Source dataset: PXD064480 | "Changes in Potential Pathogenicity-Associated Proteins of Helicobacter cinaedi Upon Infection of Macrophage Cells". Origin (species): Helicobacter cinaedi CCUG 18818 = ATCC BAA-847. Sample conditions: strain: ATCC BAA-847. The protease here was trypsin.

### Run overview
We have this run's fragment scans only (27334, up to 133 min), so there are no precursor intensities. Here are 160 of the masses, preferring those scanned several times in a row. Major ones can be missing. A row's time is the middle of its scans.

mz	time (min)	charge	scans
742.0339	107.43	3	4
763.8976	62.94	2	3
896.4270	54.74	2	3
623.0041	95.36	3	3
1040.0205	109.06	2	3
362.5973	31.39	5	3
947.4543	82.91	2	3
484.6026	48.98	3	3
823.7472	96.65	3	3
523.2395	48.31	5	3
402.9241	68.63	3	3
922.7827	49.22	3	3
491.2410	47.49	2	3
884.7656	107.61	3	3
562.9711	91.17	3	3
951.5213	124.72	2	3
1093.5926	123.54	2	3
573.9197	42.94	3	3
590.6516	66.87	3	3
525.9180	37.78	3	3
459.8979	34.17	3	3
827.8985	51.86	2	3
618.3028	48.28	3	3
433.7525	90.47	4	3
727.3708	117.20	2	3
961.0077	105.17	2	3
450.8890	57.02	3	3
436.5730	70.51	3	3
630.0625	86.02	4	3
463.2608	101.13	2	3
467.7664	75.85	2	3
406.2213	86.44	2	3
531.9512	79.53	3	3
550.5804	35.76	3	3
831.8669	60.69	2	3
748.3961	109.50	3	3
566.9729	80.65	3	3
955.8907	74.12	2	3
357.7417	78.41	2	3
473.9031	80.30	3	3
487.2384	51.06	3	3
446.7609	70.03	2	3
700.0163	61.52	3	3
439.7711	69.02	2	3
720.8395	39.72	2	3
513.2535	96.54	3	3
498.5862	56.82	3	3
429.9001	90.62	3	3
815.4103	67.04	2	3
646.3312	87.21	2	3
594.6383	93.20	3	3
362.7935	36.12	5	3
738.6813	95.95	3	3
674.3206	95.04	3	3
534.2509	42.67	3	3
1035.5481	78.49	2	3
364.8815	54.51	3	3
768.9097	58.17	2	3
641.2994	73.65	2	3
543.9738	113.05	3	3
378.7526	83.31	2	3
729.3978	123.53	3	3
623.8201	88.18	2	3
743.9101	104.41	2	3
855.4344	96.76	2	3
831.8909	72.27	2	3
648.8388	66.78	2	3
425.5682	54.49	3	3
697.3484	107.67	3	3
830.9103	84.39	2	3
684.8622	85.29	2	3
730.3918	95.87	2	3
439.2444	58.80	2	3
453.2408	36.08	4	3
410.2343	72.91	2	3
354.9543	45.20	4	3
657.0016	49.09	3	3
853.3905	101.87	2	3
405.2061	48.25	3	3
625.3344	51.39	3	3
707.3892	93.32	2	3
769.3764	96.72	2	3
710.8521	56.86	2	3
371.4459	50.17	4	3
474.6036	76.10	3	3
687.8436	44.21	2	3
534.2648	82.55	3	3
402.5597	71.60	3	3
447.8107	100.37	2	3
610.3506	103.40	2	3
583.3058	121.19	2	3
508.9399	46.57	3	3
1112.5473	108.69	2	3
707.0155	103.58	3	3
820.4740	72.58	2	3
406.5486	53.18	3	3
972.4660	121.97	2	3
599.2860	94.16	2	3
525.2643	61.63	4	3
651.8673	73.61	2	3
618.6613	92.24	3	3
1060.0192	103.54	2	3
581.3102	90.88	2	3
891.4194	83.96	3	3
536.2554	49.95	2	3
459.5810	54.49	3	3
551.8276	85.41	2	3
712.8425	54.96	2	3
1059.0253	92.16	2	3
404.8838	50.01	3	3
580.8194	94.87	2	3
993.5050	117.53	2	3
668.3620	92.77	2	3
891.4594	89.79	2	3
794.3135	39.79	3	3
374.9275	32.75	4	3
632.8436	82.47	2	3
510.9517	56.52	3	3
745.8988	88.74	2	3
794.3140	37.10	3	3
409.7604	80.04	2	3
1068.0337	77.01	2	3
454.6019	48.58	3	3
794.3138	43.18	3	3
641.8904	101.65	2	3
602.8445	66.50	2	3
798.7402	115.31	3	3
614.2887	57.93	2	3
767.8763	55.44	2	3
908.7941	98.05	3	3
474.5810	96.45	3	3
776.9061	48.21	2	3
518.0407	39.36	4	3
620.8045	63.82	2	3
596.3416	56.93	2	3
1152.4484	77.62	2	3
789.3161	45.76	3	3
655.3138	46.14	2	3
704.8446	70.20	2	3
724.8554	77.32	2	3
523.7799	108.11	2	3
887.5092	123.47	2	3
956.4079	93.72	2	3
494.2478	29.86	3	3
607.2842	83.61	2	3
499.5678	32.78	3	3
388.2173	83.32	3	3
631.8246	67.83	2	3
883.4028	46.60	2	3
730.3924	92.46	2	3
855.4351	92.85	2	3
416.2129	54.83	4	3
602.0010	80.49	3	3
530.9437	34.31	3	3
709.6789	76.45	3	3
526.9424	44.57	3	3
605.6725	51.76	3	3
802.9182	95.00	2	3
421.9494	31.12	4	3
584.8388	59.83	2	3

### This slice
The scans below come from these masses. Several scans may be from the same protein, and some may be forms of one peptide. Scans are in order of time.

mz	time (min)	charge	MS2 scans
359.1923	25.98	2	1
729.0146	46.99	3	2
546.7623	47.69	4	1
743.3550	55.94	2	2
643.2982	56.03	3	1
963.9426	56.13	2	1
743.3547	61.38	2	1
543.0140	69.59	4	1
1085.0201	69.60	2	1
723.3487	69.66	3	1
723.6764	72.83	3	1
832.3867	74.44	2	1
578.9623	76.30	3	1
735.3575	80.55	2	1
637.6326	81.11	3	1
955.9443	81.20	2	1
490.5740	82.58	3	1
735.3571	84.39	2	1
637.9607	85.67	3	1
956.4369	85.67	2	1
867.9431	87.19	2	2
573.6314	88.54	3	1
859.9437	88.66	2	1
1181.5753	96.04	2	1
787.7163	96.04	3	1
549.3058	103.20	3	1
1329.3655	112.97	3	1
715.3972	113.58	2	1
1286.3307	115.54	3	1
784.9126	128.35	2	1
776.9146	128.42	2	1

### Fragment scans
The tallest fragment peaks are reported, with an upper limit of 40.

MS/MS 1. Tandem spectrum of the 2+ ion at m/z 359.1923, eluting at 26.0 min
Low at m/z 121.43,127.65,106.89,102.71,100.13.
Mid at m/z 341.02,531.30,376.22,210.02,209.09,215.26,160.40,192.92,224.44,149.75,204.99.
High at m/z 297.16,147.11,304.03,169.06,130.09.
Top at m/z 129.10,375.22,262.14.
What each peak is: y1+ at 147.11; y2+ at 262.14; y3+ at 375.22; y1-H2O+ at 129.10; y1-NH3+ at 130.09; b2-H2O+ at 169.06
Putative peptide: EGGVLDK
ID confidence: 95%

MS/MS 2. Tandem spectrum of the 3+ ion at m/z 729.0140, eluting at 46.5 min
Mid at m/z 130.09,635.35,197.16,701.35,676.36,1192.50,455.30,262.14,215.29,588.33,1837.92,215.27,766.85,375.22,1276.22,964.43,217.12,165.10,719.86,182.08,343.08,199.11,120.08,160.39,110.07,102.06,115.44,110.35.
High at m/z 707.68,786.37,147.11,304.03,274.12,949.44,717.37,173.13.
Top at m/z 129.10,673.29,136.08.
What each peak is: y1+ at 147.11; y2+ at 262.14; y3+ at 375.22; y6+ at 588.33; y7+ at 717.37; b6+ at 673.29; b7+ at 786.37; b8+ at 949.44; b10+ at 1192.50; y1-H2O+ at 129.10; y1-NH3+ at 130.09; imm(E) at 102.06; imm(Y) at 136.08
Putative peptide: TREGNDLYNEM[+15.9949]KEGGVLDK as its M+1 isotope
ID confidence: 99%

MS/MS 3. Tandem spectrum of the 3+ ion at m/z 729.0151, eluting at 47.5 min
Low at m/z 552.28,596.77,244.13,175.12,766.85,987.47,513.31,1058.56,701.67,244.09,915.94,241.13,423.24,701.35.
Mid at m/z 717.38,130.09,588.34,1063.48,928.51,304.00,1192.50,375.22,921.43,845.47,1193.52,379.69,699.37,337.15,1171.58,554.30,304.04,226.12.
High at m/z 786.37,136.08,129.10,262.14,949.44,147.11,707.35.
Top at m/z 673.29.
What each peak is: y1+ at 147.11; y2+ at 262.14; y3+ at 375.22; y6+ at 588.34; y7+ at 717.38; y8+ at 845.47; y8++ at 423.24; b6+ at 673.29; b6++ at 337.15; b7+ at 786.37; b8+ at 949.44; b9+ at 1063.48; b10++ at 596.77; y1-H2O+ at 129.10; y1-NH3+ at 130.09; y2-H2O+ at 244.13; y5-H2O+ at 513.31; y7-H2O+ at 699.37; y9-CH4SO+ at 928.51; y10-H2O++ at 552.28; b2-NH3+ at 241.13; precursor-CH4SO+++ at 707.35; NE internal at 244.09; imm(Y) at 136.08
Putative peptide: TREGNDLYNEM[+15.9949]KEGGVLDK as its M+1 isotope
ID confidence: 99%

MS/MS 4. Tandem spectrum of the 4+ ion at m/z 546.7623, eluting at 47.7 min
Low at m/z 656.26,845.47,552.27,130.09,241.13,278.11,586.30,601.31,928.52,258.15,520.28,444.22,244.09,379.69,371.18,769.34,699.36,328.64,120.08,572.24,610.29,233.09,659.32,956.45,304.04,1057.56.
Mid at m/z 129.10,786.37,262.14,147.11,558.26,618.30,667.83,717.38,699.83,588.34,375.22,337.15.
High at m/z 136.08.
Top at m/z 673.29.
Against scan 1, the neutral mass is about 1466.65 Da heavier. The peaks in common include that scan's y1+, y2+ and y3+.
What each peak is: y1+ at 147.11; y2+ at 262.14; y3+ at 375.22; y6+ at 588.34; y7+ at 717.38; y8+ at 845.47; y11++ at 618.30; y12++ at 699.83; b2+ at 258.15; b4+ at 444.22; b5+ at 558.26; b6+ at 673.29; b6++ at 337.15; b7+ at 786.37; y1-H2O+ at 129.10; y1-NH3+ at 130.09; y7-H2O+ at 699.36; y10-H2O++ at 552.27; y11-CH4SO++ at 586.30; y12-CH4SO++ at 667.83; b2-NH3+ at 241.13; b6-NH3+ at 656.26; b6-NH3++ at 328.64; b7-NH3+ at 769.34; NE internal at 244.09; YN internal at 278.11; imm(Y) at 136.08
Putative peptide: TREGNDLYNEM[+15.9949]KEGGVLDK
ID confidence: 99%

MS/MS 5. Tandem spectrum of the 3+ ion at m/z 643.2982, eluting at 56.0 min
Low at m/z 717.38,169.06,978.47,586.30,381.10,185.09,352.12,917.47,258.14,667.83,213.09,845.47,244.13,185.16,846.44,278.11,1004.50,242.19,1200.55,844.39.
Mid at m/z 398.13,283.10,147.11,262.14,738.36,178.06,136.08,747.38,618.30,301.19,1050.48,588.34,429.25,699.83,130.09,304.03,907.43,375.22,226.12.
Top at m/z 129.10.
What each peak is: y1+ at 147.11; y2+ at 262.14; y3+ at 375.22; y6+ at 588.34; y7+ at 717.38; y8+ at 845.47; y11++ at 618.30; y12++ at 699.83; y1-H2O+ at 129.10; y1-NH3+ at 130.09; y2-H2O+ at 244.13; y12-CH4SO++ at 667.83; b2-H2O+ at 169.06; b3-H2O+ at 283.10; b4-H2O+ at 398.13; imm(Y) at 136.08
Putative peptide: EGNDLYNEM[+15.9949]KEGGVLDK as its M+1 isotope
ID confidence: 99%

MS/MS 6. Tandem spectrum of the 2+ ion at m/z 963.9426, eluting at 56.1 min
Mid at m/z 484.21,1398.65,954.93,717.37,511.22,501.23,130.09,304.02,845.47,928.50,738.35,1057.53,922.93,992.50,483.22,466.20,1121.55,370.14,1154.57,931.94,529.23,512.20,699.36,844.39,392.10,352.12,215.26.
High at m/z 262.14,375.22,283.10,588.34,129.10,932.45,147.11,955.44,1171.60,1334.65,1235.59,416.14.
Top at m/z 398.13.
Relative to scan 4, this peptide measures about 257.15 Da lighter. The peaks in common include scan 4's y1+, y2+, y3+, y6+, y7+ and y8+. Shifted by that mass: that scan's b6+ to 416.14 (b4+ here), b7+ to 529.23 (b5+ here).
What each peak is: y1+ at 147.11; y2+ at 262.14; y3+ at 375.22; y6+ at 588.34; y7+ at 717.37; y8+ at 845.47; y9+ at 992.50; y10+ at 1121.55; y11+ at 1235.59; y12+ at 1398.65; b4+ at 416.14; b5+ at 529.23; y1-H2O+ at 129.10; y1-NH3+ at 130.09; y7-H2O+ at 699.36; y11-CH4SO+ at 1171.60; y12-CH4SO+ at 1334.65; b3-H2O+ at 283.10; b4-H2O+ at 398.13; b5-H2O+ at 511.22; b5-NH3+ at 512.20; a5+ at 501.23; precursor-CH4SO++ at 931.94; precursor-H2O++ at 954.93; precursor-NH3++ at 955.44
Putative peptide: EGNDLYNEM[+15.9949]KEGGVLDK
ID confidence: 99%

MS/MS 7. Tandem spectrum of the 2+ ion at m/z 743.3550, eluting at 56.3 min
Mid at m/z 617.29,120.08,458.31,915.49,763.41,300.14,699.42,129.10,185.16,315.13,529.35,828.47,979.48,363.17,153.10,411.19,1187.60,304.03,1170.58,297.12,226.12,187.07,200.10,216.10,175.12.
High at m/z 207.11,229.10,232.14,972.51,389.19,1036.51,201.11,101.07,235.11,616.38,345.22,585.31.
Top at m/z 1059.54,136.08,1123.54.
What each peak is: y1+ at 175.12; y2+ at 232.14; y3+ at 345.22; y4+ at 458.31; y5+ at 529.35; y6+ at 616.38; y7+ at 763.41; y9+ at 979.48; y10+ at 1036.51; y11+ at 1123.54; b2+ at 235.11; b3+ at 363.17; y7-CH4SO+ at 699.42; y9-CH4SO+ at 915.49; y10-CH4SO+ at 972.51; y11-CH4SO+ at 1059.54; y12-CH4SO+ at 1187.60; y12-H2O++ at 617.29; a2+ at 207.11; AQ internal at 200.10; QS internal at 216.10; imm(Q) at 101.07; imm(Y) at 136.08
Putative peptide: YAQSGSEM[+15.9949]SALLGR
ID confidence: 99%

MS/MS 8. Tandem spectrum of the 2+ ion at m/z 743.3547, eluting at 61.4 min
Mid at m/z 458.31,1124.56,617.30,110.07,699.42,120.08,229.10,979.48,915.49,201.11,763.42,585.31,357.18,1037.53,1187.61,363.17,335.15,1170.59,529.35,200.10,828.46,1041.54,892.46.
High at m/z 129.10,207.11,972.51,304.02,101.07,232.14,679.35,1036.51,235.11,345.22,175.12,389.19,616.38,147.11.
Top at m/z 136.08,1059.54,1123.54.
Same precursor as scan 7, but 5 min later. The peaks in common include that scan's y3+, y4+, y5+, y6+, y7+, y9+, y10+ and y11+.
What each peak is: y1+ at 175.12; y2+ at 232.14; y3+ at 345.22; y4+ at 458.31; y5+ at 529.35; y6+ at 616.38; y7+ at 763.42; y8+ at 892.46; y9+ at 979.48; y10+ at 1036.51; y11+ at 1123.54; b2+ at 235.11; b3+ at 363.17; y7-CH4SO+ at 699.42; y8-CH4SO+ at 828.46; y9-CH4SO+ at 915.49; y10-CH4SO+ at 972.51; y12-CH4SO+ at 1187.61; y12-H2O++ at 617.30; a2+ at 207.11; AQ internal at 200.10; imm(Q) at 101.07; imm(Y) at 136.08
Putative peptide: YAQSGSEM[+15.9949]SALLGR
ID confidence: 99%

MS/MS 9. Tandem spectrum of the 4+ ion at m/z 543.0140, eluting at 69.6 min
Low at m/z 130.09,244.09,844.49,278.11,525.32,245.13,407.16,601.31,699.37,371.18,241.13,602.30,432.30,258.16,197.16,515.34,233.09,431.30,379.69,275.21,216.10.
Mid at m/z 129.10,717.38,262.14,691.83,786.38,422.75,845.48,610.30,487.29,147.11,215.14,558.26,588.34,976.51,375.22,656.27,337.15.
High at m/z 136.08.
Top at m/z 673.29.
What each peak is: y1+ at 147.11; y2+ at 262.14; y3+ at 375.22; y6+ at 588.34; y7+ at 717.38; y8+ at 845.48; y9+ at 976.51; y11++ at 610.30; y12++ at 691.83; b2+ at 258.16; b5+ at 558.26; b6+ at 673.29; b6++ at 337.15; b7+ at 786.38; y1-H2O+ at 129.10; y1-NH3+ at 130.09; y7-H2O+ at 699.37; b2-NH3+ at 241.13; b6-NH3+ at 656.27; NE-CO internal at 216.10; NE internal at 244.09; YN internal at 278.11; YNE internal at 407.16; imm(Y) at 136.08
Putative peptide: TREGNDLYNEMKEGGVLDK as its M+1 isotope
ID confidence: 99%

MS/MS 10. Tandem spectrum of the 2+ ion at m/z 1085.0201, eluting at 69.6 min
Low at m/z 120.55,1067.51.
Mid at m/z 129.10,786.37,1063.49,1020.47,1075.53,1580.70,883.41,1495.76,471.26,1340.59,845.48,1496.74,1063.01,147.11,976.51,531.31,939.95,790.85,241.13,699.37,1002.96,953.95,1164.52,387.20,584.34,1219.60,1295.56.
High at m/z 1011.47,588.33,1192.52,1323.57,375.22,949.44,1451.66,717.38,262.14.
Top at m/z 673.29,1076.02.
What each peak is: y1+ at 147.11; y2+ at 262.14; y3+ at 375.22; y5+ at 531.31; y6+ at 588.33; y7+ at 717.38; y9+ at 976.51; y11+ at 1219.60; y13+ at 1495.76; b3+ at 387.20; b6+ at 673.29; b7+ at 786.37; b8+ at 949.44; b10+ at 1192.52; b11+ at 1323.57; b12+ at 1451.66; b13+ at 1580.70; b13++ at 790.85; b17++ at 953.95; b18++ at 1011.47; y1-H2O+ at 129.10; y7-H2O+ at 699.37; b2-NH3+ at 241.13; b18-NH3++ at 1002.96; a10+ at 1164.52; a11+ at 1295.56; precursor-NH3++ at 1076.02
Putative peptide: TREGNDLYNEMKEGGVLDK as its M+1 isotope
ID confidence: 99%

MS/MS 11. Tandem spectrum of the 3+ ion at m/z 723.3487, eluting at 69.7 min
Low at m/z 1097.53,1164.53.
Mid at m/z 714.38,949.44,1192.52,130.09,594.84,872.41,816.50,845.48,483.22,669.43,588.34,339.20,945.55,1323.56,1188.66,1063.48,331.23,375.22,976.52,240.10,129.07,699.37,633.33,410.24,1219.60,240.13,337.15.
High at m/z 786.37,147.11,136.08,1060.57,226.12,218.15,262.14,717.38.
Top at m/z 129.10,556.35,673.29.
Relative to scan 4, this peptide measures about 16.00 Da lighter. Recurring here: scan 4's b6++, b7+, y1+, y2+, y3+, y6+, y7+ and y8+.
What each peak is: y1+ at 147.11; y2+ at 262.14; y3+ at 375.22; y6+ at 588.34; y7+ at 717.38; y8+ at 845.48; y9+ at 976.52; y11+ at 1219.60; b6+ at 673.29; b6++ at 337.15; b7+ at 786.37; b8+ at 949.44; b9+ at 1063.48; b10+ at 1192.52; b11+ at 1323.56; y1-H2O+ at 129.10; y1-NH3+ at 130.09; y7-H2O+ at 699.37; a10+ at 1164.53; imm(Y) at 136.08
Putative peptide: TREGNDLYNEMKEGGVLDK
ID confidence: 99%
Probably co-isolated: EQKDEFLPQIAK (2+), giving y2+ at 218.15; y3+ at 331.23; y5+ at 556.35; y6+ at 669.43; y7+ at 816.50; y8+ at 945.55; y9+ at 1060.57; y10+ at 1188.66

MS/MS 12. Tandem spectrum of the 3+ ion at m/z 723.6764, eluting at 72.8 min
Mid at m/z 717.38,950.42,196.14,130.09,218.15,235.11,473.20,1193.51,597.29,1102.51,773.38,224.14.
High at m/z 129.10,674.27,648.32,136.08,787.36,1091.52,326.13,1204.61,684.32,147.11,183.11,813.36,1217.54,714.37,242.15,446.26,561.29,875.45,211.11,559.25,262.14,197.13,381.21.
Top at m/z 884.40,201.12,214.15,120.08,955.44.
What each peak is: y1+ at 147.11; y2+ at 262.14; y7+ at 717.38; b5+ at 559.25; b6+ at 674.27; b7+ at 787.36; b8+ at 950.42; b10+ at 1193.51; y1-H2O+ at 129.10; y1-NH3+ at 130.09; imm(Y) at 136.08
Putative peptide: TREGN[+0.9840]DLYNEMKEGGVLDK
ID confidence: 40%

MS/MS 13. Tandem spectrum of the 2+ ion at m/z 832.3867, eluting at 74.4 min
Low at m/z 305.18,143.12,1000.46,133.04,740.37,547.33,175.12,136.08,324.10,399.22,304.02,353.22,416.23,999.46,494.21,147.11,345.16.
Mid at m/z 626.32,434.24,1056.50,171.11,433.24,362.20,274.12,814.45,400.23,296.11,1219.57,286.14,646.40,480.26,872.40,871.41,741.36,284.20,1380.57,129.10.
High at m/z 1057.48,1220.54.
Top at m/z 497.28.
What each peak is: y1+ at 175.12; y4+ at 400.23; y5+ at 497.28; y6+ at 626.32; y7+ at 741.36; y8+ at 872.40; y9+ at 1000.46; y10+ at 1057.48; y11+ at 1220.54; y12+ at 1380.57; b2+ at 171.11; b3+ at 284.20; y5-NH3+ at 480.26; a2+ at 143.12; LC[+57.0215] internal at 274.12; C[+57.0215]Y-CO internal at 296.11; C[+57.0215]Y internal at 324.10; ALC[+57.0215] internal at 345.16; LC[+57.0215]YG internal at 494.21; imm(C(cam)) at 133.04; imm(Y) at 136.08
Putative peptide: VALC[+57.0215]YGQMN[+0.9840]EPPGAR
ID confidence: 65%
Other contenders: VALC[+57.0215]YGQ[+0.9840]MNEPPGAR (15%)

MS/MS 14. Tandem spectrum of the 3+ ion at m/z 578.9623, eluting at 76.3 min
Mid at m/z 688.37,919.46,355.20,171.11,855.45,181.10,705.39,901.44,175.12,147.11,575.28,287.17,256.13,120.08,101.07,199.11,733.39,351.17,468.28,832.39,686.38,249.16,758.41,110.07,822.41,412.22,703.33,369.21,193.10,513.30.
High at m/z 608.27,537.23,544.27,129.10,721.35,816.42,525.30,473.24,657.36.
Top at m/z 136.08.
What each peak is: y1+ at 147.11; y3+ at 351.17; y5+ at 537.23; y6+ at 608.27; y7+ at 721.35; y8+ at 822.41; y9+ at 919.46; b4+ at 369.21; b5+ at 468.28; b6+ at 525.30; b7+ at 688.37; b8+ at 816.42; y1-H2O+ at 129.10; y3-CH4SO+ at 287.17; y5-CH4SO+ at 473.24; y6-CH4SO+ at 544.27; y7-CH4SO+ at 657.36; y8-CH4SO+ at 758.41; y9-H2O+ at 901.44; AV internal at 171.11; PT-H2O internal at 181.10; PT internal at 199.11; PSA internal at 256.13; PSAV internal at 355.20; PSAVG internal at 412.22; PSAVGY internal at 575.28; imm(Q) at 101.07; imm(Y) at 136.08
Putative peptide: IPSAVGYQPTLAGEM[+15.9949]GK
ID confidence: 99%

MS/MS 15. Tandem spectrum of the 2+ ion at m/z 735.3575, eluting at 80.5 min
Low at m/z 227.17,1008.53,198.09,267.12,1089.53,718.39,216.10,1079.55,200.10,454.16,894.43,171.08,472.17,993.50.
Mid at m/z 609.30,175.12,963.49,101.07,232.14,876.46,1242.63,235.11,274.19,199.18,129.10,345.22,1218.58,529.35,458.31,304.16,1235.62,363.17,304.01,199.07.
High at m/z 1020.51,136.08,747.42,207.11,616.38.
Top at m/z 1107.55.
Against scan 8, this peptide measures about 15.99 Da lighter. Shared peaks include scan 8's b2+, b3+, y1+, y2+, y3+, y4+, y5+ and y6+. Shifted by that mass: scan 8's y7+ to 747.42, y8+ to 876.46, y9+ to 963.49, y10+ to 1020.51, y11+ to 1107.55.
What each peak is: y1+ at 175.12; y2+ at 232.14; y3+ at 345.22; y4+ at 458.31; y5+ at 529.35; y6+ at 616.38; y7+ at 747.42; y8+ at 876.46; y9+ at 963.49; y10+ at 1020.51; y11+ at 1107.55; y12+ at 1235.62; b2+ at 235.11; b3+ at 363.17; y12-NH3+ at 1218.58; y12-H2O++ at 609.30; a2+ at 207.11; QS-H2O internal at 198.09; LL-CO internal at 199.18; AQ internal at 200.10; QS internal at 216.10; LL internal at 227.17; imm(Q) at 101.07; imm(Y) at 136.08
Putative peptide: YAQSGSEMSALLGR
ID confidence: 99%

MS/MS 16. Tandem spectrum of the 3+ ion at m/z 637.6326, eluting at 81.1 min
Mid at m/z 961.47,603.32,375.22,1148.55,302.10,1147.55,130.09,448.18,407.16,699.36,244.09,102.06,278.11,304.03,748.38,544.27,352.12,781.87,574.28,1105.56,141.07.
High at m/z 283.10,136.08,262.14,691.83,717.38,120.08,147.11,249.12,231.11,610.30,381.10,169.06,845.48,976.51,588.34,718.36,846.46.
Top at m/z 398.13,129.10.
Relative to scan 6, the neutral mass is about 15.99 Da lighter. The peaks in common include that scan's y1+, y2+, y3+, y6+, y7+ and y8+. Moved by the same mass: scan 6's y9+ to 976.51, y10+ to 1105.56.
What each peak is: y1+ at 147.11; y2+ at 262.14; y3+ at 375.22; y6+ at 588.34; y7+ at 717.38; y8+ at 845.48; y9+ at 976.51; y10+ at 1105.56; y11++ at 610.30; y12++ at 691.83; y13++ at 748.38; y1-H2O+ at 129.10; y1-NH3+ at 130.09; y10-H2O++ at 544.27; b2-H2O+ at 169.06; b3-H2O+ at 283.10; b4-H2O+ at 398.13; a1+ at 102.06; NE internal at 244.09; YN internal at 278.11; YNE internal at 407.16; imm(Y) at 136.08
Putative peptide: EGNDLYNEMKEGGVLDK
ID confidence: 99%

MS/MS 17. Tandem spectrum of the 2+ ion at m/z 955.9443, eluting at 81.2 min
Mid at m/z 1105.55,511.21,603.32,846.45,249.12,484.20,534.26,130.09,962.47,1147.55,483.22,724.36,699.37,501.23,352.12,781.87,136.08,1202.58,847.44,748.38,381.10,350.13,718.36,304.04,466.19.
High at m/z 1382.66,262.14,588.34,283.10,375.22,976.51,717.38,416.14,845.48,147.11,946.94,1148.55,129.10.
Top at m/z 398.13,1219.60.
Same neutral mass as scan 16, at another charge and at about the same time. The peaks in common include scan 16's y2+, y3+, y6+, y7+, y8+, y9+, y10+ and y13++.
What each peak is: y1+ at 147.11; y2+ at 262.14; y3+ at 375.22; y6+ at 588.34; y7+ at 717.38; y8+ at 845.48; y9+ at 976.51; y10+ at 1105.55; y11+ at 1219.60; y12+ at 1382.66; y13++ at 748.38; b4+ at 416.14; y1-H2O+ at 129.10; y1-NH3+ at 130.09; y7-H2O+ at 699.37; y11-NH3+ at 1202.58; b3-H2O+ at 283.10; b4-H2O+ at 398.13; b5-H2O+ at 511.21; precursor-H2O++ at 946.94; imm(Y) at 136.08
Putative peptide: EGNDLYNEMKEGGVLDK
ID confidence: 99%

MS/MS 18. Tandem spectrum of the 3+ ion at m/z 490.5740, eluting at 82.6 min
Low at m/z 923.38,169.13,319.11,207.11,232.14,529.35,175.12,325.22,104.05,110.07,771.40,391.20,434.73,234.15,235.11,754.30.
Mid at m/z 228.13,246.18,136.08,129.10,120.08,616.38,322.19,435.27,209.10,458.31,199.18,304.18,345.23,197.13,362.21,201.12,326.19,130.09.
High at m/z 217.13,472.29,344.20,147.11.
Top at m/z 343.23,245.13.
The same neutral mass as scan 15, at another charge, but 2 min later. Shared peaks include scan 15's b2+, y1+, y2+, y4+, y5+ and y6+.
What each peak is: y1+ at 175.12; y2+ at 232.14; y4+ at 458.31; y5+ at 529.35; y6+ at 616.38; b2+ at 235.11; a2+ at 207.11; imm(M) at 104.05; imm(Y) at 136.08
Putative peptide: YAQSGSEMSALLGR
ID confidence: 99%

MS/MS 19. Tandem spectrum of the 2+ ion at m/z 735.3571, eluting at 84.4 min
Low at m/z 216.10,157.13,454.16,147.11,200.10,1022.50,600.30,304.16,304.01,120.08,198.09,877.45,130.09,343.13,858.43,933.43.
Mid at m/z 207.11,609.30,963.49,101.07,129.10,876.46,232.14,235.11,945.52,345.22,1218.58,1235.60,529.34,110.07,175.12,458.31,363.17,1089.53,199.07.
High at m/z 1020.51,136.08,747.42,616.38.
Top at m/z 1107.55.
Same neutral mass as scan 18, at another charge, but 2 min later. The peaks in common include scan 18's b2+, y1+, y2+, y4+, y5+ and y6+.
What each peak is: y1+ at 175.12; y2+ at 232.14; y3+ at 345.22; y4+ at 458.31; y5+ at 529.34; y6+ at 616.38; y7+ at 747.42; y8+ at 876.46; y9+ at 963.49; y10+ at 1020.51; y11+ at 1107.55; y12+ at 1235.60; b2+ at 235.11; b3+ at 363.17; y11-H2O+ at 1089.53; y12-NH3+ at 1218.58; y12-H2O++ at 609.30; a2+ at 207.11; QS-H2O internal at 198.09; AQ internal at 200.10; QS internal at 216.10; imm(Q) at 101.07; imm(Y) at 136.08
Putative peptide: YAQSGSEMSALLGR
ID confidence: 99%

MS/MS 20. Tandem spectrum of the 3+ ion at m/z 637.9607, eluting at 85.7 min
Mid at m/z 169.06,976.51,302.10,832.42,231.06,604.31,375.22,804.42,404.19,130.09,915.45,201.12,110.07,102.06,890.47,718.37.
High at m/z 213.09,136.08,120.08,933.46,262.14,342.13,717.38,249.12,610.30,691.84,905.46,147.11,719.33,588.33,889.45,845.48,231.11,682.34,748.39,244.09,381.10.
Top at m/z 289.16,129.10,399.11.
Compared with scan 16, the neutral mass is about 0.98 Da heavier. The peaks in common include that scan's y3+, y6+, y7+, y8+, y9+, y11++, y12++ and y13++.
What each peak is: y1+ at 147.11; y2+ at 262.14; y3+ at 375.22; y6+ at 588.33; y7+ at 717.38; y8+ at 845.48; y9+ at 976.51; y11++ at 610.30; y12++ at 691.84; y13++ at 748.39; b3+ at 302.10; y1-H2O+ at 129.10; y1-NH3+ at 130.09; b2-H2O+ at 169.06; b4-H2O+ at 399.11; a1+ at 102.06; N[+0.9840]D internal at 231.06; NE internal at 244.09; imm(Y) at 136.08
Putative peptide: EGN[+0.9840]DLYNEMKEGGVLDK
ID confidence: 90%

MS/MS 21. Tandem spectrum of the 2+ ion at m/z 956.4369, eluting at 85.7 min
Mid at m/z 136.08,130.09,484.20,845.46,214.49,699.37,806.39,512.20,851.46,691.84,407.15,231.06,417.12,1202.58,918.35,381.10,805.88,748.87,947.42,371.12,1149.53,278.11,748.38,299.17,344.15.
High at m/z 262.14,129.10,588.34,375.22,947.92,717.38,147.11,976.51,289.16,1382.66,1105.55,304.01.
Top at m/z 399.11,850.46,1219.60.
The same neutral mass as scan 20, at another charge and at about the same time. Shared peaks include scan 20's y1+, y2+, y3+, y6+, y7+, y9+, y12++ and y13++.
What each peak is: y1+ at 147.11; y2+ at 262.14; y3+ at 375.22; y6+ at 588.34; y7+ at 717.38; y9+ at 976.51; y10+ at 1105.55; y11+ at 1219.60; y12+ at 1382.66; y12++ at 691.84; y13++ at 748.38; y14++ at 805.88; b4+ at 417.12; y1-H2O+ at 129.10; y1-NH3+ at 130.09; y7-H2O+ at 699.37; y11-NH3+ at 1202.58; b4-H2O+ at 399.11; b5-H2O+ at 512.20; b8-H2O+ at 918.35; precursor-H2O++ at 947.42; precursor-NH3++ at 947.92; N[+0.9840]D internal at 231.06; YN internal at 278.11; YNE internal at 407.15; imm(Y) at 136.08
Putative peptide: EGN[+0.9840]DLYNEMKEGGVLDK
ID confidence: 90%

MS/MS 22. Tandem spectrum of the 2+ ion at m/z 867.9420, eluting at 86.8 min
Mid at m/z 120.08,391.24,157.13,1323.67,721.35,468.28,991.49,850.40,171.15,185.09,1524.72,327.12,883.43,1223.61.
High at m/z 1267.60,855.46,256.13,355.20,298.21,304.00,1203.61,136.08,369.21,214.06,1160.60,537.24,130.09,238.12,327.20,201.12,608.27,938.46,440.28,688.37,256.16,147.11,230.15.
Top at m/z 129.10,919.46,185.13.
The same neutral mass as scan 14, at another charge, but 10 min later. Recurring here: scan 14's b4+, b5+, b7+, y1+, y5+, y6+, y7+ and y9+.
What each peak is: y1+ at 147.11; y5+ at 537.24; y6+ at 608.27; y7+ at 721.35; y9+ at 919.46; y12+ at 1267.60; y15+ at 1524.72; b4+ at 369.21; b5+ at 468.28; b7+ at 688.37; y1-H2O+ at 129.10; y1-NH3+ at 130.09; y9-CH4SO+ at 855.46; y12-CH4SO+ at 1203.61; a5+ at 440.28; PSA-H2O internal at 238.12; PSA internal at 256.13; PSAV internal at 355.20; imm(Y) at 136.08
Putative peptide: IPSAVGYQPTLAGEM[+15.9949]GK
ID confidence: 99%

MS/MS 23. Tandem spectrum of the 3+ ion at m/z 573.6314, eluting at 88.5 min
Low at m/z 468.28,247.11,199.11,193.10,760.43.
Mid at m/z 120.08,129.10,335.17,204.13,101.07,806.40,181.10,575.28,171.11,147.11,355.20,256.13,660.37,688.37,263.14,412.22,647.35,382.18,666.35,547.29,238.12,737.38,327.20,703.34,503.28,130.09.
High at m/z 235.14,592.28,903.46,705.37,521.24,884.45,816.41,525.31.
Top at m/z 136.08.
Relative to scan 14, this peptide measures about 15.99 Da lighter. Recurring here: that scan's b5+, b6+, b7+ and y1+. Moved by the same mass: scan 14's y3+ to 335.17, y5+ to 521.24, y6+ to 592.28, y7+ to 705.37, y8+ to 806.40.
What each peak is: y1+ at 147.11; y2+ at 204.13; y3+ at 335.17; y5+ at 521.24; y6+ at 592.28; y7+ at 705.37; y8+ at 806.40; y9+ at 903.46; b5+ at 468.28; b6+ at 525.31; b7+ at 688.37; y1-H2O+ at 129.10; y1-NH3+ at 130.09; a7+ at 660.37; AV internal at 171.11; PT-H2O internal at 181.10; PT internal at 199.11; PSA-H2O internal at 238.12; PSA internal at 256.13; PSAV internal at 355.20; PSAVG internal at 412.22; PSAVGY internal at 575.28; imm(Q) at 101.07; imm(Y) at 136.08
Putative peptide: IPSAVGYQPTLAGEMGK
ID confidence: 99%
Probably co-isolated: YVFAYLQDK (2+), giving b2+ at 263.14; y4+ at 503.28; y5+ at 666.35; y6+ at 737.38; y7+ at 884.45

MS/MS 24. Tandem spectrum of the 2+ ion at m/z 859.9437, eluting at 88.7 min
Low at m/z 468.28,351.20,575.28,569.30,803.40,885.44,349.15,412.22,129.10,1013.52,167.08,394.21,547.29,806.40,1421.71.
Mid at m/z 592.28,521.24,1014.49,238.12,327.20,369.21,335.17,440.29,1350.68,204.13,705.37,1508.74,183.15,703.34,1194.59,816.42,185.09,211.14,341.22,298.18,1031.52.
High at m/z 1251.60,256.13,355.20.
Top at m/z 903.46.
Same neutral mass as scan 23, at another charge and at about the same time. Shared peaks include that scan's b5+, y2+, y3+, y5+, y6+, y7+, y8+ and y9+.
What each peak is: y2+ at 204.13; y3+ at 335.17; y5+ at 521.24; y6+ at 592.28; y7+ at 705.37; y8+ at 806.40; y9+ at 903.46; y10+ at 1031.52; y11+ at 1194.59; y12+ at 1251.60; y13+ at 1350.68; y14+ at 1421.71; y15+ at 1508.74; y16++ at 803.40; b2+ at 211.14; b3+ at 298.18; b4+ at 369.21; b5+ at 468.28; b8+ at 816.42; y1-H2O+ at 129.10; y9-H2O+ at 885.44; y10-NH3+ at 1014.49; b4-H2O+ at 351.20; a2+ at 183.15; a4+ at 341.22; a5+ at 440.29; PS-H2O internal at 167.08; PS internal at 185.09; PSA-H2O internal at 238.12; PSA internal at 256.13; GYQ internal at 349.15; PSAV internal at 355.20; PSAVG internal at 412.22; PTLAGE internal at 569.30; PSAVGY internal at 575.28
Putative peptide: IPSAVGYQPTLAGEMGK
ID confidence: 99%

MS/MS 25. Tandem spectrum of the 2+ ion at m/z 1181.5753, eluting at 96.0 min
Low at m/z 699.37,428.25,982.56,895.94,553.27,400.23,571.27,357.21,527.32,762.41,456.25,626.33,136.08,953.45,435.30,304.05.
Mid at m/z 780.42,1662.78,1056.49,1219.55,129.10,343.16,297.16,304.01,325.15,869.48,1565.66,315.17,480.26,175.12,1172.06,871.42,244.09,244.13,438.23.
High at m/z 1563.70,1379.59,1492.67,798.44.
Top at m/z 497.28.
What each peak is: y1+ at 175.12; y4+ at 400.23; y5+ at 497.28; y6+ at 626.33; y8+ at 871.42; y10+ at 1056.49; y11+ at 1219.55; y12+ at 1379.59; y13+ at 1492.67; y14+ at 1563.70; y15+ at 1662.78; y16++ at 895.94; y17++ at 953.45; b3+ at 244.09; b4+ at 343.16; b5+ at 456.25; b6+ at 571.27; b7+ at 699.37; b8+ at 798.44; b9+ at 869.48; b10+ at 982.56; y5-NH3+ at 480.26; b4-H2O+ at 325.15; b5-H2O+ at 438.23; b6-H2O+ at 553.27; b8-H2O+ at 780.42; a4+ at 315.17; a5+ at 428.25; precursor-H2O++ at 1172.06; DK internal at 244.13; LDK internal at 357.21; imm(Y) at 136.08
Putative peptide: EGGVLDKVALC[+57.0215]YGQMNEPPGAR as its M+1 isotope
ID confidence: 99%

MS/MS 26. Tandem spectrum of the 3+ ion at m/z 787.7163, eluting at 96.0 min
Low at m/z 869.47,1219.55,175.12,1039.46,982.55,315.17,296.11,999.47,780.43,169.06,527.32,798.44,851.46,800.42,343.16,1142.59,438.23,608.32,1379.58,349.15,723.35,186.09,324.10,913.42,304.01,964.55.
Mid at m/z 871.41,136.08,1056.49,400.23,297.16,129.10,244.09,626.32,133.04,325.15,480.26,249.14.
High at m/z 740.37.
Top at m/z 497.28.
What each peak is: y1+ at 175.12; y4+ at 400.23; y5+ at 497.28; y5++ at 249.14; y6+ at 626.32; y7+ at 740.37; y8+ at 871.41; y9+ at 999.47; y10+ at 1056.49; y11+ at 1219.55; y12+ at 1379.58; b3+ at 244.09; b4+ at 343.16; b8+ at 798.44; b9+ at 869.47; b11+ at 1142.59; y5-NH3+ at 480.26; y6-H2O+ at 608.32; y7-NH3+ at 723.35; y10-NH3+ at 1039.46; b2-H2O+ at 169.06; b4-H2O+ at 325.15; b5-H2O+ at 438.23; b8-H2O+ at 780.43; b9-H2O+ at 851.46; b10-H2O+ at 964.55; a4+ at 315.17; GQ internal at 186.09; C[+57.0215]Y-CO internal at 296.11; C[+57.0215]Y internal at 324.10; YGQ internal at 349.15; imm(C(cam)) at 133.04; imm(Y) at 136.08
Putative peptide: EGGVLDKVALC[+57.0215]YGQMNEPPGAR
ID confidence: 99%

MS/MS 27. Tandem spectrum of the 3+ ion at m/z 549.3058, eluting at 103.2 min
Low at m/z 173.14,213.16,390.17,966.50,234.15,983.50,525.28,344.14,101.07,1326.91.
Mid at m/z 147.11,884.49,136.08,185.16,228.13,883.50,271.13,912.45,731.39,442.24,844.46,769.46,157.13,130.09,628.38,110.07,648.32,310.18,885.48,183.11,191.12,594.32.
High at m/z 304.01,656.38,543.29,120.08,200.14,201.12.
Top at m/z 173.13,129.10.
What each peak is: y1+ at 147.11; y2+ at 310.18; y5+ at 594.32; y6+ at 731.39; y7+ at 844.46; b2+ at 201.12; y1-H2O+ at 129.10; y1-NH3+ at 130.09; b2-H2O+ at 183.11; a2+ at 173.13; IM[+15.9949]E internal at 390.17; imm(H) at 110.07; imm(Y) at 136.08
Putative peptide: TVVIM[+15.9949]ELIHNVAYK
ID confidence: 90%

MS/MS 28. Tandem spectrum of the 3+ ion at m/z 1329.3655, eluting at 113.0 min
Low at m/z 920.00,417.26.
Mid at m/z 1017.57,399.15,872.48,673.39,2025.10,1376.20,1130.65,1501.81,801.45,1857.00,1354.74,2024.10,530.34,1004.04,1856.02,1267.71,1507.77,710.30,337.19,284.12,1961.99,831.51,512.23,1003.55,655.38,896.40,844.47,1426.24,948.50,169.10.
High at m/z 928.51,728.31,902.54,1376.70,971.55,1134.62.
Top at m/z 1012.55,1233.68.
What each peak is: y3+ at 417.26; y4+ at 530.34; y7+ at 831.51; y8+ at 902.54; y9+ at 1017.57; y10+ at 1130.65; y11+ at 1267.71; y12+ at 1354.74; y13+ at 1501.81; y17++ at 928.51; y19+ at 2024.10; y19++ at 1012.55; y26++ at 1376.20; b7+ at 673.39; b8+ at 801.45; b9+ at 872.48; b10+ at 971.55; b11+ at 1134.62; b12+ at 1233.68; y17-NH3++ at 920.00; y19-H2O++ at 1003.55; y19-NH3++ at 1004.04; b2-NH3+ at 169.10; b7-H2O+ at 655.38; PAD internal at 284.12; PAPA internal at 337.19; PADD internal at 399.15; PADDL internal at 512.23; y26++ M+1 at 1376.70; y19+ M+1 at 2025.10
Putative peptide: KGSITSVQAVYVPADDLTDPAPASVFSHLDATTVLNRK as its M+2 isotope
ID confidence: 90%

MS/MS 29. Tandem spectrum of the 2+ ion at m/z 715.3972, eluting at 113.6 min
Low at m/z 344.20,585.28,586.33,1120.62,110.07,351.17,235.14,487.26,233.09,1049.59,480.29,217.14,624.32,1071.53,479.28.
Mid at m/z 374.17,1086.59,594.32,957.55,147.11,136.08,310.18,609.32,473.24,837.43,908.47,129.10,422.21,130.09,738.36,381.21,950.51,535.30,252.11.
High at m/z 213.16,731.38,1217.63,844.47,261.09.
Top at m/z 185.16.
Against scan 27, this peptide measures about 216.12 Da lighter. The peaks in common include scan 27's y1+, y2+, y5+, y6+ and y7+.
What each peak is: y1+ at 147.11; y2+ at 310.18; y3+ at 381.21; y4+ at 480.29; y5+ at 594.32; y6+ at 731.38; y7+ at 844.47; y8+ at 957.55; y8++ at 479.28; y9+ at 1086.59; y10+ at 1217.63; y10++ at 609.32; b2+ at 213.16; b3+ at 344.20; b4+ at 473.24; b5+ at 586.33; b8+ at 950.51; b9+ at 1049.59; b10+ at 1120.62; y1-H2O+ at 129.10; y1-NH3+ at 130.09; a2+ at 185.16; ME-CO internal at 233.09; HN internal at 252.11; ME internal at 261.09; IME internal at 374.17; HNVA internal at 422.21; IMEL internal at 487.26; imm(H) at 110.07; imm(Y) at 136.08
Putative peptide: VIMELIHNVAYK
ID confidence: 99%

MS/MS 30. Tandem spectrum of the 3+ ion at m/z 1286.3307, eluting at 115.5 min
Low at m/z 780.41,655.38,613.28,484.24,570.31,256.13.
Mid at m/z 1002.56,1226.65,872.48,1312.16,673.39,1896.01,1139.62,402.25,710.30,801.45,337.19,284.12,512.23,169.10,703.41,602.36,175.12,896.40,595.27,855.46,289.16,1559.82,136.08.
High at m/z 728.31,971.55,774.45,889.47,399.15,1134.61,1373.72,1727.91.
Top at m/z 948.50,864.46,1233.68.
What each peak is: y1+ at 175.12; y2+ at 289.16; y3+ at 402.25; y5+ at 602.36; y6+ at 703.41; y7+ at 774.45; y8+ at 889.47; y9+ at 1002.56; y10+ at 1139.62; y10++ at 570.31; y11+ at 1226.65; y12+ at 1373.72; y14+ at 1559.82; y14++ at 780.41; y16+ at 1727.91; y16++ at 864.46; y18+ at 1896.01; y18++ at 948.50; y25++ at 1312.16; b7+ at 673.39; b8+ at 801.45; b9+ at 872.48; b10+ at 971.55; b11+ at 1134.61; b12+ at 1233.68; b2-NH3+ at 169.10; b3-NH3+ at 256.13; b7-H2O+ at 655.38; b9-NH3+ at 855.46; PAD internal at 284.12; PAPA internal at 337.19; PADD internal at 399.15; PADDL internal at 512.23; PADDLT internal at 613.28; imm(Y) at 136.08
Putative peptide: KGSITSVQAVYVPADDLTDPAPASVFSHLDATTVLNR as its M+1 isotope
ID confidence: 99%

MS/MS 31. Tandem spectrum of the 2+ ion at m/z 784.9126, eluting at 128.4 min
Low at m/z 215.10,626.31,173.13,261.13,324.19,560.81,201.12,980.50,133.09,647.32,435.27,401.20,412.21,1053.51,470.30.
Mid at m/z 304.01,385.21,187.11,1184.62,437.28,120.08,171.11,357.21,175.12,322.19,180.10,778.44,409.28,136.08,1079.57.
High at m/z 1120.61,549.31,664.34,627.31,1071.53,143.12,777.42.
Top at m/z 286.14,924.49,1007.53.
What each peak is: y1+ at 175.12; y2+ at 322.19; y3+ at 435.27; y4+ at 549.31; y5+ at 664.34; y6+ at 777.42; y7+ at 924.49; y8+ at 1071.53; y9+ at 1184.62; b2+ at 171.11; b3+ at 286.14; b4+ at 385.21; y5-NH3+ at 647.32; y8-CH4SO+ at 1007.53; y8-H2O+ at 1053.51; y9-CH4SO+ at 1120.61; b6-H2O+ at 627.31; a2+ at 143.12; a4+ at 357.21; DV-CO internal at 187.11; DV internal at 215.10; LM[+15.9949] internal at 261.13; imm(F) at 120.08
Putative peptide: GLDVLM[+15.9949]FIDNIFR
ID confidence: 99%

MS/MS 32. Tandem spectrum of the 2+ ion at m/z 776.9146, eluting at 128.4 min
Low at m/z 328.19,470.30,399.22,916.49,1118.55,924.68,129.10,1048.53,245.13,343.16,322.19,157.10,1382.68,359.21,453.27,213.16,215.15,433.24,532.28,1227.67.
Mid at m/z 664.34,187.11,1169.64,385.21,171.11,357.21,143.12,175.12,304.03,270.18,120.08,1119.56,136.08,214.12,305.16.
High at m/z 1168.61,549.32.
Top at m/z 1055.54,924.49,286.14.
Compared with scan 31, this peptide measures about 16.00 Da lighter. Recurring here: that scan's b2+, b3+, b4+, y1+, y2+, y4+, y5+ and y7+. Moved by the same mass: scan 31's y8+ to 1055.54, y9+ to 1168.61.
What each peak is: y1+ at 175.12; y2+ at 322.19; y4+ at 549.32; y5+ at 664.34; y7+ at 924.49; y8+ at 1055.54; y9+ at 1168.61; b2+ at 171.11; b3+ at 286.14; b4+ at 385.21; b10+ at 1118.55; y2-NH3+ at 305.16; y4-NH3+ at 532.28; a2+ at 143.12; a4+ at 357.21; VL internal at 213.16; LM internal at 245.13; LDV internal at 328.19; IDN internal at 343.16; imm(F) at 120.08
Putative peptide: GLDVLMFIDNIFR
ID confidence: 99%

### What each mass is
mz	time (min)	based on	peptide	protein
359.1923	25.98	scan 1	EGGVLDK	atpD
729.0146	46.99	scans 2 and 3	TREGNDLYNEM[+15.9949]KEGGVLDK as its M+1 isotope	atpD
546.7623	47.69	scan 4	TREGNDLYNEM[+15.9949]KEGGVLDK	atpD
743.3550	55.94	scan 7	YAQSGSEM[+15.9949]SALLGR	atpD
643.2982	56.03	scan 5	EGNDLYNEM[+15.9949]KEGGVLDK as its M+1 isotope	atpD
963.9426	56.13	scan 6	EGNDLYNEM[+15.9949]KEGGVLDK	atpD
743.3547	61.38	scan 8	YAQSGSEM[+15.9949]SALLGR	atpD
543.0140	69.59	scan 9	TREGNDLYNEMKEGGVLDK as its M+1 isotope	atpD
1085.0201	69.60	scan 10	TREGNDLYNEMKEGGVLDK as its M+1 isotope	atpD
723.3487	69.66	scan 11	TREGNDLYNEMKEGGVLDK	atpD
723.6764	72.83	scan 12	TREGN[+0.9840]DLYNEMKEGGVLDK (only a guess)	atpD, if the peptide is right
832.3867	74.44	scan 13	VALC[+57.0215]YGQMN[+0.9840]EPPGAR (uncertain)	atpD, if the peptide is right
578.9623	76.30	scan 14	IPSAVGYQPTLAGEM[+15.9949]GK	atpD
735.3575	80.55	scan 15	YAQSGSEMSALLGR	atpD
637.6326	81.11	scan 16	EGNDLYNEMKEGGVLDK	atpD
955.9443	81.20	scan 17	EGNDLYNEMKEGGVLDK	atpD
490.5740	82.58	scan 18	YAQSGSEMSALLGR	atpD
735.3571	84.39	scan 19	YAQSGSEMSALLGR	atpD
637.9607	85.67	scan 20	EGN[+0.9840]DLYNEMKEGGVLDK	atpD
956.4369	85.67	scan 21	EGN[+0.9840]DLYNEMKEGGVLDK	atpD
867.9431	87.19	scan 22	IPSAVGYQPTLAGEM[+15.9949]GK	atpD
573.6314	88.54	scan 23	IPSAVGYQPTLAGEMGK	atpD
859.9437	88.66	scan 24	IPSAVGYQPTLAGEMGK	atpD
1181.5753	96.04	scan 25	EGGVLDKVALC[+57.0215]YGQMNEPPGAR as its M+1 isotope	atpD
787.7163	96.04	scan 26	EGGVLDKVALC[+57.0215]YGQMNEPPGAR	atpD
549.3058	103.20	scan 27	TVVIM[+15.9949]ELIHNVAYK	atpD
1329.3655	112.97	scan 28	KGSITSVQAVYVPADDLTDPAPASVFSHLDATTVLNRK as its M+2 isotope	atpD
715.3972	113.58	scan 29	VIMELIHNVAYK	atpD
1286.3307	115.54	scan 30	KGSITSVQAVYVPADDLTDPAPASVFSHLDATTVLNR as its M+1 isotope	atpD
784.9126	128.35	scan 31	GLDVLM[+15.9949]FIDNIFR	atpD
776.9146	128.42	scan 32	GLDVLMFIDNIFR	atpD

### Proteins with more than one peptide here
- Scans 1, 2, 3, 4, 5, 6, 7, 8, 9, 10, 11, 14, 15, 16, 17, 18, 19, 20, 21, 22, 23, 24, 25, 26, 27, 28, 29, 30, 31 and 32: 11 peptides of ATP synthase subunit beta (atpD, A0AAI8QH18). These scans cover residues 159-172, 186-219, 238-281 and 291-328 of its 466 residues. Scans 12 and 13 may belong here too.